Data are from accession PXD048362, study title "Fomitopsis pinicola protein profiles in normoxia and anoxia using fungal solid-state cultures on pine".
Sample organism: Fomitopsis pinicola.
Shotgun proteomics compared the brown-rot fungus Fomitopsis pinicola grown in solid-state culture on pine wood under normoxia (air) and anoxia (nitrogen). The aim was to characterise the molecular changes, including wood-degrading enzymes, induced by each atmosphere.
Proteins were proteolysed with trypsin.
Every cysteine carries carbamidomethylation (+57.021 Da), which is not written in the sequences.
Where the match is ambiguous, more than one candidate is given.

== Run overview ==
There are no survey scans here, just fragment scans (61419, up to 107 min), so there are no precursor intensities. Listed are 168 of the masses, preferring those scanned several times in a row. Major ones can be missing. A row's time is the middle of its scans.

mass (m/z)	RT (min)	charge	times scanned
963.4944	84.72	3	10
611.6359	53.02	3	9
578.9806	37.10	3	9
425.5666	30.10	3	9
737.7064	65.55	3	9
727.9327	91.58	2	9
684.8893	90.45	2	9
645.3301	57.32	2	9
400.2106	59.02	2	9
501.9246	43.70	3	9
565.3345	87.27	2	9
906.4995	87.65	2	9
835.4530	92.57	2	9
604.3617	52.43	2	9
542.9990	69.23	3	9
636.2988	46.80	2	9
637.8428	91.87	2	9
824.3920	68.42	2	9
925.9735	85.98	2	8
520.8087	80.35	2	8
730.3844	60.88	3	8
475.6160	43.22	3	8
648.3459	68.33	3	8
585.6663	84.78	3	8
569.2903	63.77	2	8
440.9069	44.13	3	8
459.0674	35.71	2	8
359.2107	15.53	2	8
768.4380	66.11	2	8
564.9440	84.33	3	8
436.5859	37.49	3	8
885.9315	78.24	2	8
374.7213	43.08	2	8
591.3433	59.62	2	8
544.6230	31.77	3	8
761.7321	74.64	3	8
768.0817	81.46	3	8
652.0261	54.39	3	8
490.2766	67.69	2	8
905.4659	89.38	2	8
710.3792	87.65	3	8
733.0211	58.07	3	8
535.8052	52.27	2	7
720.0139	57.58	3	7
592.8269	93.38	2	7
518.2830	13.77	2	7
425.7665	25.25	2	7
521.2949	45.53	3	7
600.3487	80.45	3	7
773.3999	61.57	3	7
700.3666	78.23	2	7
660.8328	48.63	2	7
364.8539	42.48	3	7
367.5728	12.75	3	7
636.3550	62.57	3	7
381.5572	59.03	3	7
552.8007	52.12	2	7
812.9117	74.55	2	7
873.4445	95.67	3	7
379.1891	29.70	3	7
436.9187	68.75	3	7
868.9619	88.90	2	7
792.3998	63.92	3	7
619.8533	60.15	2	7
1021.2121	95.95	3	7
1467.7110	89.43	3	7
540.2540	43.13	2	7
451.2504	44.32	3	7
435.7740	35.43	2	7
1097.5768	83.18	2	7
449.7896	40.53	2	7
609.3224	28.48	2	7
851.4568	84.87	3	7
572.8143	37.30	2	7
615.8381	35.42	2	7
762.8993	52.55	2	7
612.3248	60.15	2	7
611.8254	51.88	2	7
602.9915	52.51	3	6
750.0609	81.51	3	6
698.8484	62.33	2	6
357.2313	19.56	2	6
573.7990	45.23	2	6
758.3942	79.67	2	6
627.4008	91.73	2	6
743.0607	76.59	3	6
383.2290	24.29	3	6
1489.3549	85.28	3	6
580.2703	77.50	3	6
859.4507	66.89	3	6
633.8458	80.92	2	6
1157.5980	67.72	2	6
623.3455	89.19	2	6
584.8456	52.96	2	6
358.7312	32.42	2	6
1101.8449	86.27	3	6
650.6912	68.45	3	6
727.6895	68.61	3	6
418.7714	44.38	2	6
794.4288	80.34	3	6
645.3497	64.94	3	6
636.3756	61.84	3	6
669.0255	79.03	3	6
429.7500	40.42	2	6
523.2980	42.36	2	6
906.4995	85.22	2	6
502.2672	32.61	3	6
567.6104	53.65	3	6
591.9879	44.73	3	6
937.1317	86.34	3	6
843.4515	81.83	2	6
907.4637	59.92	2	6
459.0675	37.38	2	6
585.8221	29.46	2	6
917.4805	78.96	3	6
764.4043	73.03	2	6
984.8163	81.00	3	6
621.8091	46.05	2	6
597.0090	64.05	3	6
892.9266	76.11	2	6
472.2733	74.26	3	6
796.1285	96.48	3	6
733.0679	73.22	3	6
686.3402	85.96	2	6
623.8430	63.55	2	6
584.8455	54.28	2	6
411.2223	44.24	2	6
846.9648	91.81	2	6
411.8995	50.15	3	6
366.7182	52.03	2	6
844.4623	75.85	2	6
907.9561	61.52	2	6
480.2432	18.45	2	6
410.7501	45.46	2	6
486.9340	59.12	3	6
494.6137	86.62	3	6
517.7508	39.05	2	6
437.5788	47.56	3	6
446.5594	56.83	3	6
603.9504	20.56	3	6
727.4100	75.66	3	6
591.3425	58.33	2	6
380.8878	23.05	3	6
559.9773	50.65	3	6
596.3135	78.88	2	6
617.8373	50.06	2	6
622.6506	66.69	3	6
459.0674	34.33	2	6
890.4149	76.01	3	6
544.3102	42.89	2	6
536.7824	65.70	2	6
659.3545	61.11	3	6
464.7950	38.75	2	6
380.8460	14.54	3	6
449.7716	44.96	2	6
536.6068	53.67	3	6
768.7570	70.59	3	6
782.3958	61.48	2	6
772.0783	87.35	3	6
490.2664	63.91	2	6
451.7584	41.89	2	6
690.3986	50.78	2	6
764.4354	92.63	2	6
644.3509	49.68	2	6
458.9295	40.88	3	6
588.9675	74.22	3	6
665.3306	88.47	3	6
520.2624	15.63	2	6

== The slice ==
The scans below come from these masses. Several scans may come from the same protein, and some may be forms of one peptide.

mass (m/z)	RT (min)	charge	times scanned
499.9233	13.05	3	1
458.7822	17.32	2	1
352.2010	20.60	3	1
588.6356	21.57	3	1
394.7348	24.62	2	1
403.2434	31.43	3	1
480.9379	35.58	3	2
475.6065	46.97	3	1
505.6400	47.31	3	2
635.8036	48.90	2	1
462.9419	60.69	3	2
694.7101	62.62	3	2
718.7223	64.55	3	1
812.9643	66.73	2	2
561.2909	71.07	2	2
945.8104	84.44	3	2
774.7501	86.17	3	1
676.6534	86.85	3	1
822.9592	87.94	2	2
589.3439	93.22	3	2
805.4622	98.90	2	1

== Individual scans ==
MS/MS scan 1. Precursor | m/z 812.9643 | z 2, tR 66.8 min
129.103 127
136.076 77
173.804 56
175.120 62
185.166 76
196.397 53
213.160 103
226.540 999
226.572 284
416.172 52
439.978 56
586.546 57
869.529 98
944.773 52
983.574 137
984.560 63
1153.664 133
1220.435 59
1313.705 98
Matches:
* IVVCGLNGPIVTQVR [90%]
Assigned peaks:
- 175.120: y1
- 869.529: y8
- 983.574: y9
- 1153.664: y11
- 1313.705: y12
- 213.160: b2
- 185.166: a2

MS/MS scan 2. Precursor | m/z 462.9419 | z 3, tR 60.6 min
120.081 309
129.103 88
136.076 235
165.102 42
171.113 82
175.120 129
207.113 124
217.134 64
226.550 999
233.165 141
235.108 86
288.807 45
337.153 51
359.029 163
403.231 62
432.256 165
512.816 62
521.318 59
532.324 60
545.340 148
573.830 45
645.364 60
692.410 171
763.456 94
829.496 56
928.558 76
Matches:
* TPFIVALNKIDR [99%]
Assigned peaks:
- 175.120: y1
- 403.231: y3
- 645.364: y5
- 829.496: y7
- 928.558: y8
- 521.318: y9^2
- 512.816: y9-NH3^2
- 171.113: a2
- 120.081: immonium F

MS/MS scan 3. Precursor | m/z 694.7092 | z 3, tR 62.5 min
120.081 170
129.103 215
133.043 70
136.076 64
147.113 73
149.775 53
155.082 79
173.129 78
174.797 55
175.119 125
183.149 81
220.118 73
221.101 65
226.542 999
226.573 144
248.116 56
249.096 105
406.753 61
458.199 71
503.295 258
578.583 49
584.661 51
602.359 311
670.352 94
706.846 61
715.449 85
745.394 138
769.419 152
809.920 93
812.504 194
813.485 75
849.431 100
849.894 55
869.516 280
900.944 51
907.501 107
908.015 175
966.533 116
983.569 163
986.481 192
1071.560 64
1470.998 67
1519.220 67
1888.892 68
Against scan 1, this peptide measures about 457.19 Da heavier. Shared peaks include that scan's y1, y8 and y9. Shifted by that mass: scan 1's b2 to 670.352 (b6 here).
Matches:
* EGDRIVVCGLNGPIVTQVR [99%]
Assigned peaks:
- 175.119: y1
- 503.295: y4
- 602.359: y5
- 715.449: y6
- 812.504: y7
- 406.753: y7^2
- 869.516: y8
- 983.569: y9
- 458.199: b4
- 670.352: b6
- 769.419: b7
- 986.481: b9
- 966.533: y9-NH3
- 133.043: immonium C(cam)

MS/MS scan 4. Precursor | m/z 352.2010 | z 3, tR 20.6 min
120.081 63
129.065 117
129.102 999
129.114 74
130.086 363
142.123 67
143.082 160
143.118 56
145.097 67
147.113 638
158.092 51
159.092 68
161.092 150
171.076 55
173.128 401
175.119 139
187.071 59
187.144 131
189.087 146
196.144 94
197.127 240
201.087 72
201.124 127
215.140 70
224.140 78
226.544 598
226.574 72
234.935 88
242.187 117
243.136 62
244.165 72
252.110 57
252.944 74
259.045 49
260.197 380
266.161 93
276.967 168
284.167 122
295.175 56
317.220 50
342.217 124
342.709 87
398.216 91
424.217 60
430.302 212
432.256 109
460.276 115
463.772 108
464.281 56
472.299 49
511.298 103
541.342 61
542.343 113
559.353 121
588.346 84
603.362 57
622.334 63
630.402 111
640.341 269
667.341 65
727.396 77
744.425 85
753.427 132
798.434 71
Matches:
* ITSLEINHK [99%]
Assigned peaks:
- 147.113: y1
- 398.216: y3
- 511.298: y4
- 640.341: y5
- 753.427: y6
- 215.140: b2
- 129.102: y1-H2O
- 130.086: y1-NH3
- 266.161: y2-H2O
- 622.334: y5-H2O
- 197.127: b2-H2O
- 187.144: a2

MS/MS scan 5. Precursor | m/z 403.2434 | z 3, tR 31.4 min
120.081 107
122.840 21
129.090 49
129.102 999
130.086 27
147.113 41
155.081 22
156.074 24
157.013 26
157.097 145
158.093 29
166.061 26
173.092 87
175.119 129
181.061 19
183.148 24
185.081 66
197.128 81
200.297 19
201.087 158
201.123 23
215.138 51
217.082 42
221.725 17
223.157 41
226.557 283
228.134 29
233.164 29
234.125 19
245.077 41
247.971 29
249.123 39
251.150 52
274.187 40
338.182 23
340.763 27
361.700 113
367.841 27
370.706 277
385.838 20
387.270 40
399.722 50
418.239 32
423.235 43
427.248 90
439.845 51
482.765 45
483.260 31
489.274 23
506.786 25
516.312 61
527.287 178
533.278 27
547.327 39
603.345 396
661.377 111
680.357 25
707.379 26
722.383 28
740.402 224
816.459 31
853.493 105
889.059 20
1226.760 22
Matches: none found

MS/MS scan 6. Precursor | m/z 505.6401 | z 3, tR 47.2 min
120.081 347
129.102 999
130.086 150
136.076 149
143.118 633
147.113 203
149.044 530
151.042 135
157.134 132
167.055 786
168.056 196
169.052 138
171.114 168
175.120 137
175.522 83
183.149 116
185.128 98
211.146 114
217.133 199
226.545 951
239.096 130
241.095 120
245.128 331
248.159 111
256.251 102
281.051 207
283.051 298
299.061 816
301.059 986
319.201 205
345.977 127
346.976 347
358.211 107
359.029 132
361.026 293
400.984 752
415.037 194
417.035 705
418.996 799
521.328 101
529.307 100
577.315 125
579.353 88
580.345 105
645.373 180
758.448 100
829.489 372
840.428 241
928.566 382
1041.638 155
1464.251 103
Against scan 2, the neutral mass is about 128.09 Da heavier. The peaks in common include scan 2's y1, y5, y7, y8 and y9^2.
Matches:
* KTPFIVALNKIDR [90%]
Assigned peaks:
- 175.120: y1
- 645.373: y5
- 829.489: y7
- 928.566: y8
- 521.328: y9^2
- 120.081: immonium F

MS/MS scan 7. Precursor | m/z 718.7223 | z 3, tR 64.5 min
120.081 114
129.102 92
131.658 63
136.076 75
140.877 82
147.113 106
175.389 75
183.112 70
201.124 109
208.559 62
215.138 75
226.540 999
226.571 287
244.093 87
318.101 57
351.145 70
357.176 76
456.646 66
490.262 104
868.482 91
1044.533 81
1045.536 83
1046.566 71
Matches:
* QALLASGVQIEGLQQQGQASK [60%]
Assigned peaks:
- 147.113: y1
- 490.262: y5
- 1044.533: y10
- 868.482: b9
- 129.102: y1-H2O
- 1045.536: y10 13C

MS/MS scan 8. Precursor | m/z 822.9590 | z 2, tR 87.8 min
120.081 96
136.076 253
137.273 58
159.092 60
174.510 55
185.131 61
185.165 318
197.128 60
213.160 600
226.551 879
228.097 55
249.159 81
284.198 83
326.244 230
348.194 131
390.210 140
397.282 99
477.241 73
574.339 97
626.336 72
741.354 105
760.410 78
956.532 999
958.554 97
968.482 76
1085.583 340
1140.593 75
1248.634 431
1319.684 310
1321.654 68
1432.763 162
Matches:
* IVIAYEPVWAIGTGR [99%]
Assigned peaks:
- 390.210: y4
- 574.339: y6
- 760.410: y7
- 956.532: y9
- 1085.583: y10
- 1248.634: y11
- 1319.684: y12
- 1432.763: y13
- 213.160: b2
- 326.244: b3
- 397.282: b4
- 185.165: a2
- 185.131: int IA
- 197.128: int PV
- 284.198: int VIA
- 348.194: int IAY
- 136.076: immonium Y
- 159.092: immonium W

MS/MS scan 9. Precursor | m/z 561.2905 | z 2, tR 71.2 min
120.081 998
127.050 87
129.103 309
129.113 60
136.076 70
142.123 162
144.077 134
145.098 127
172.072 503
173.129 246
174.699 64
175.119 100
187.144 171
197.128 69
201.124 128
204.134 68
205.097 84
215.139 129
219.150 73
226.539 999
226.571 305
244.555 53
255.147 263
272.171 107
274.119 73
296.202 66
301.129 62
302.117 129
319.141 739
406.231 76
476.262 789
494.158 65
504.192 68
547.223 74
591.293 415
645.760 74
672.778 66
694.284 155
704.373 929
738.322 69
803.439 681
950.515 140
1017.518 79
Matches:
* NGFVLDGFPR [99%]
Assigned peaks:
- 175.119: y1
- 272.171: y2
- 476.262: y4
- 591.293: y5
- 704.373: y6
- 803.439: y7
- 950.515: y8
- 172.072: b2
- 319.141: b3
- 255.147: y2-NH3
- 301.129: b3-H2O
- 302.117: b3-NH3
- 144.077: a2
- 205.097: int GF
- 120.081: immonium F
- 129.113: immonium R

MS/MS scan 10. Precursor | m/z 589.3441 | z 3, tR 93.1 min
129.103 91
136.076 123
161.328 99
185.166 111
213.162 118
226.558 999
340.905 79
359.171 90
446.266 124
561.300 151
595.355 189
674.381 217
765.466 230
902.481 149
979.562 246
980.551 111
Matches:
* RDPIILGVDILDGTLR [90%]
Assigned peaks:
- 446.266: y4
- 561.300: y5
- 674.381: y6
- 902.481: y8
- 595.355: b5
- 765.466: b7
- 979.562: b9

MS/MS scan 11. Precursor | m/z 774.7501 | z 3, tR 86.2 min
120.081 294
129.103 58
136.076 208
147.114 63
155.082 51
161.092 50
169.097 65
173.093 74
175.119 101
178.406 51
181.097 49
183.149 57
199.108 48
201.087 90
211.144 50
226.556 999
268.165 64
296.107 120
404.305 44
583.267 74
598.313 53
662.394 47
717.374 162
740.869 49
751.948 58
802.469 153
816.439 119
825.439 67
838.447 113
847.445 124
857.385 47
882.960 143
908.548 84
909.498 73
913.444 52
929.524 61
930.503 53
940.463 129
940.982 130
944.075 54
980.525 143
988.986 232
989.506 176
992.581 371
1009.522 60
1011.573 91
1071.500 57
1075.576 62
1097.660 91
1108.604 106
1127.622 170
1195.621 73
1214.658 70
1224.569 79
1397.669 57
Matches:
* GLWRPIDAAQSPTLVWENLR [90%]
Assigned peaks:
- 175.119: y1
- 717.374: y5
- 816.439: y6
- 929.524: y7
- 1127.622: y9
- 1214.658: y10
- 838.447: b7
- 909.498: b8
- 980.525: b9
- 1108.604: b10
- 1195.621: b11
- 598.313: b11^2
- 1009.522: b18-NH3^2

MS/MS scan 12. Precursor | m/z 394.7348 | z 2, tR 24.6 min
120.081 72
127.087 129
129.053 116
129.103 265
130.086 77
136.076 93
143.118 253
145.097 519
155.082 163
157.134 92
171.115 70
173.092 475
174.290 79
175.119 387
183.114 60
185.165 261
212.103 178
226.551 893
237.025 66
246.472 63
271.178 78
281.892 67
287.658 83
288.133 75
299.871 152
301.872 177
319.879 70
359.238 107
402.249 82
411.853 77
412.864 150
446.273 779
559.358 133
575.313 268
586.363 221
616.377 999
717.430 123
Matches:
* ATGISALR [98%]
Assigned peaks:
- 175.119: y1
- 359.238: y3
- 446.273: y4
- 559.358: y5
- 616.377: y6
- 717.430: y7
- 173.092: b2
- 271.178: y2-NH3
- 155.082: b2-H2O
- 212.103: b3-H2O
- 145.097: a2
- 143.118: int GI-CO
- 171.115: int GI

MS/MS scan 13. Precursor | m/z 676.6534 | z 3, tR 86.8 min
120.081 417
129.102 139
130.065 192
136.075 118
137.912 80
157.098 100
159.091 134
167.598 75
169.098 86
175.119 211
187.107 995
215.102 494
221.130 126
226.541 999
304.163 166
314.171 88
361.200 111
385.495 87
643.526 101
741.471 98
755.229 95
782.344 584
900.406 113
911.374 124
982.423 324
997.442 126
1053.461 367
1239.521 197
Matches:
* DVVTFLNWAAEPEHDER [99%]
Assigned peaks:
- 175.119: y1
- 304.163: y2
- 782.344: y6
- 911.374: y7
- 982.423: y8
- 1053.461: y9
- 215.102: b2
- 314.171: b3
- 187.107: a2
- 120.081: immonium F
- 159.091: immonium W

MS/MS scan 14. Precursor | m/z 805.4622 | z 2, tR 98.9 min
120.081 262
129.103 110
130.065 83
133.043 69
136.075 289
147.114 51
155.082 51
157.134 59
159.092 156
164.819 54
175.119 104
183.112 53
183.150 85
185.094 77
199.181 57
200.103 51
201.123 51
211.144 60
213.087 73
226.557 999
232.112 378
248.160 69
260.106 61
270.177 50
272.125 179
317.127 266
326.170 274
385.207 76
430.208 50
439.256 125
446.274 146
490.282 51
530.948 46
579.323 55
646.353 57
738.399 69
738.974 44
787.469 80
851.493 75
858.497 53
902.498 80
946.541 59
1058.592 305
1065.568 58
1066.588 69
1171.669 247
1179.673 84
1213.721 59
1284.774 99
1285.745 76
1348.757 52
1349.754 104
Relative to scan 10, this peptide measures about 156.10 Da lighter. Shared peaks include that scan's y4 and y8. Moved by the same mass: that scan's b5 to 439.256 (b4 here).
Matches:
* DPIILGVDILDGTLR [99%]
Assigned peaks:
- 175.119: y1
- 446.274: y4
- 787.469: y7
- 902.498: y8
- 1058.592: y10
- 1171.669: y11
- 213.087: b2
- 326.170: b3
- 439.256: b4
- 185.094: a2
- 272.125: int GVD
- 385.207: int LGVD

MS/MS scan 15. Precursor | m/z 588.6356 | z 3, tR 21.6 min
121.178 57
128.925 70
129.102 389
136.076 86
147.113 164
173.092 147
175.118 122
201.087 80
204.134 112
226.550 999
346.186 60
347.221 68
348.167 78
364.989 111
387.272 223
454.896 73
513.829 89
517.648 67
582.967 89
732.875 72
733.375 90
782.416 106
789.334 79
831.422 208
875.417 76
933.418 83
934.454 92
Matches: no peptide assigned

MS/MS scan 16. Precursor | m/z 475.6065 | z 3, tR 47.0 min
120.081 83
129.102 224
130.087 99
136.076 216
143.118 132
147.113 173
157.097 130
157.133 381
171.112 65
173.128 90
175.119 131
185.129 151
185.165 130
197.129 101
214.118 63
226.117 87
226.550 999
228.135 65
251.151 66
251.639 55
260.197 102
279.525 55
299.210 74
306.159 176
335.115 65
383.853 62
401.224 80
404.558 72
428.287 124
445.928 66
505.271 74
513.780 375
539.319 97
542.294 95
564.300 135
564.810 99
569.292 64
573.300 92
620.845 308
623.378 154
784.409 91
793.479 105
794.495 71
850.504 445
Matches:
* ALLTPQPLREMR [99%]
Assigned peaks:
- 175.119: y1
- 306.159: y2
- 401.224: y6^2
- 513.780: y8^2
- 564.300: y9^2
- 620.845: y10^2
- 185.129: b2
- 784.409: y6-NH3
- 505.271: y8-NH3^2
- 157.133: a2

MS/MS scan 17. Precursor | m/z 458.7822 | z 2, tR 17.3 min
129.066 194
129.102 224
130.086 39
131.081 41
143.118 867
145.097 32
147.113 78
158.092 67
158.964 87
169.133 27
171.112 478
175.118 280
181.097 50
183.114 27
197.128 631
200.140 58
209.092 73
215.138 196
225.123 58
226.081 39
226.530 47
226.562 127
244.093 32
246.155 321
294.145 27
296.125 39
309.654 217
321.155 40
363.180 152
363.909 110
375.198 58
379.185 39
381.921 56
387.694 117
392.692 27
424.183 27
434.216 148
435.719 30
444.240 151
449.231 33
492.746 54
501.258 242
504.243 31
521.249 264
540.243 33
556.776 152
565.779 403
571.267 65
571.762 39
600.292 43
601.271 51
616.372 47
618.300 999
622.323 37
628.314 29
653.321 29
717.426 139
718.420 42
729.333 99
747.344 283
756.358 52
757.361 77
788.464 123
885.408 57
Matches:
* KATGISALR [75%]
Assigned peaks:
- 175.118: y1
- 717.426: y7
- 788.464: y8
- 200.140: b2
- 158.092: y1-NH3
- 183.114: b2-NH3
Probable co-eluting peptide: AVEPSAGMR (2+), giving b2 171.112, y3 363.180, y4 434.216, y5 521.249, y6 618.300, y7 747.344

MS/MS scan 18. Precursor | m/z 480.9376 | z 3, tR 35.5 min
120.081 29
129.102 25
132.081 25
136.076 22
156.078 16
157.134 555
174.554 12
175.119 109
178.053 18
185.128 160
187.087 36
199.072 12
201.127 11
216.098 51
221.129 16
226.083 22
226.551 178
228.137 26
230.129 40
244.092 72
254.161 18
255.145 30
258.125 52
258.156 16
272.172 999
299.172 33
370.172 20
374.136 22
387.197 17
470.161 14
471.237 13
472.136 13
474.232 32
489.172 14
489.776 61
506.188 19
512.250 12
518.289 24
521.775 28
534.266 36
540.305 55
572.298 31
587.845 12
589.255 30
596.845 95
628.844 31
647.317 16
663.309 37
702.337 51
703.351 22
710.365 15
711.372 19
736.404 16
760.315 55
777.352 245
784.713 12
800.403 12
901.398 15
Relative to scan 16, the neutral mass is about 15.99 Da heavier. The peaks in common include scan 16's b2 and y1. Moved by the same mass, divided by the ion's charge: that scan's y8^2 to 521.775, y9^2 to 572.298, y10^2 to 628.844.
Matches:
* ALLTPQPLREM(+15.99)R [90%]
Assigned peaks:
- 175.119: y1
- 521.775: y8^2
- 572.298: y9^2
- 628.844: y10^2
- 185.128: b2
- 258.156: y2-CH4SO
- 703.351: y5-NH3
- 800.403: y6-NH3
- 489.776: y8-CH4SO^2
- 540.305: y9-CH4SO^2
- 596.845: y10-CH4SO^2
- 157.134: a2
Probable co-eluting peptide: ALNEFDPR (2+), giving y2 272.172, b3 299.172, y3 387.197, y4 534.266, y5 663.309, y6 777.352

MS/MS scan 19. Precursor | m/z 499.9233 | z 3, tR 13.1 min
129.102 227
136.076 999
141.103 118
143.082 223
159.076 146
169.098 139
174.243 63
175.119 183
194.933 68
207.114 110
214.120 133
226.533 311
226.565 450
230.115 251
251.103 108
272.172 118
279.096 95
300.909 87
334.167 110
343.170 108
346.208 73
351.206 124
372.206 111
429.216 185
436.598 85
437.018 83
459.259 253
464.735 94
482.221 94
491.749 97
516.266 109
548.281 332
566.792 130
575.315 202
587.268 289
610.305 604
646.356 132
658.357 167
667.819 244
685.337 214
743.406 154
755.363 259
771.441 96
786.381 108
Matches:
* KEEEAPAPASAAAAGK [90%]
Assigned peaks:
- 346.208: y4
- 575.315: y7
- 646.356: y8
- 743.406: y9
- 372.206: y9^2
- 685.337: y15^2
- 587.268: b5
- 755.363: b7
- 129.102: y1-H2O
- 667.819: b15-NH3^2
- 214.120: int AAA
- 230.115: int ASA

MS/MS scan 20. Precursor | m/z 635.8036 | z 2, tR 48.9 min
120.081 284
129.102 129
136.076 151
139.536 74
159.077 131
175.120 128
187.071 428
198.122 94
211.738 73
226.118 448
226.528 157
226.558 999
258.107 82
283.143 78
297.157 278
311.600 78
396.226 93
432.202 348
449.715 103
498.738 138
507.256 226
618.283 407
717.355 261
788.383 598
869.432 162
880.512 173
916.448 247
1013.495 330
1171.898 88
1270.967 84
Matches:
* DAAPQAVWPCR [99%]
Assigned peaks:
- 175.120: y1
- 432.202: y3
- 618.283: y4
- 717.355: y5
- 788.383: y6
- 916.448: y7
- 1013.495: y8
- 507.256: y8^2
- 187.071: b2
- 258.107: b3
- 498.738: y8-NH3^2
- 159.077: a2
- 198.122: int PQ-CO
- 226.118: int PQ
- 297.157: int APQ
- 396.226: int PQAV

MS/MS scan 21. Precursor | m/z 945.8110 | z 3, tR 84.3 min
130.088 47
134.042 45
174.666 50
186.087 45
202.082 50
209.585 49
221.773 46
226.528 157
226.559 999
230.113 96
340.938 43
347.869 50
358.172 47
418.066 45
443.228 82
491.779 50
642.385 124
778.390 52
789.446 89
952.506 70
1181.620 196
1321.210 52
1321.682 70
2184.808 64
Matches:
* QTNVQEGEAGGITQQIGATYFPVDAIK [60%]
Assigned peaks:
- 642.385: y6
- 789.446: y7
- 952.506: y8
- 1181.620: y11
- 230.113: b2
- 443.228: b4
- 130.088: y1-NH3
- 186.087: int AGG
- 358.172: int TQQ

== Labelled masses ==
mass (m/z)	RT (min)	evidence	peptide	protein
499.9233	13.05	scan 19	KEEEAPAPASAAAAGK	Eukaryotic translation initiation factor 5B (S8DXM8)
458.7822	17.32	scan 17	KATGISALR (uncertain)	Eukaryotic translation initiation factor 5B (S8DXM8), if the peptide is right
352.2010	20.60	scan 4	ITSLEINHK	Eukaryotic translation initiation factor 5B (S8DXM8)
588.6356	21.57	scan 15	unassigned	-
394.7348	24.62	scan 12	ATGISALR	Eukaryotic translation initiation factor 5B (S8DXM8)
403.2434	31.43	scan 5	unassigned	-
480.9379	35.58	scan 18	ALLTPQPLREM(+15.99)R	Eukaryotic translation initiation factor 5B (S8DXM8)
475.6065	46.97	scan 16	ALLTPQPLREMR	Eukaryotic translation initiation factor 5B (S8DXM8)
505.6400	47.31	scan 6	KTPFIVALNKIDR	Eukaryotic translation initiation factor 5B (S8DXM8)
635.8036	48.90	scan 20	DAAPQAVWPCR	Eukaryotic translation initiation factor 5B (S8DXM8)
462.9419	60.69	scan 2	TPFIVALNKIDR	Eukaryotic translation initiation factor 5B (S8DXM8)
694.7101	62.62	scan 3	EGDRIVVCGLNGPIVTQVR	Eukaryotic translation initiation factor 5B (S8DXM8)
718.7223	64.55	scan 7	QALLASGVQIEGLQQQGQASK (uncertain)	Eukaryotic translation initiation factor 5B (S8DXM8), if the peptide is right
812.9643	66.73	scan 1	IVVCGLNGPIVTQVR	Eukaryotic translation initiation factor 5B (S8DXM8)
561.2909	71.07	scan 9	NGFVLDGFPR	ADK1
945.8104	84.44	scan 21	QTNVQEGEAGGITQQIGATYFPVDAIK (uncertain)	Eukaryotic translation initiation factor 5B (S8DXM8), if the peptide is right
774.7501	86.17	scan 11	GLWRPIDAAQSPTLVWENLR	ADK1
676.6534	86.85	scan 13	DVVTFLNWAAEPEHDER	quinol--cytochrome-c reductase (S8ECF8)
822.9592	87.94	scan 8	IVIAYEPVWAIGTGR	Triosephosphate isomerase (S8FUL8)
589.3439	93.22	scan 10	RDPIILGVDILDGTLR	Eukaryotic translation initiation factor 5B (S8DXM8)
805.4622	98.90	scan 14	DPIILGVDILDGTLR	Eukaryotic translation initiation factor 5B (S8DXM8)

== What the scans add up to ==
- Scans 1, 2, 3, 4, 6, 10, 12, 14, 16, 18, 19 and 20: 11 peptides of Eukaryotic translation initiation factor 5B (FOMPIDRAFT_1038351, S8DXM8, Fomitopsis schrenkii). These scans cover residues 282-297, 300-307, 747-759, 883-913, 1082-1092, 1102-1117 and 1142-1150 of its 1754 residues. Scans 7, 17 and 21 may belong here too.
- Scans 9 and 11: 2 peptides of Adenylate kinase (ADK1, S8EQC0, Fomitopsis schrenkii). These scans cover residues 120-129 and 231-250 of its 260 residues.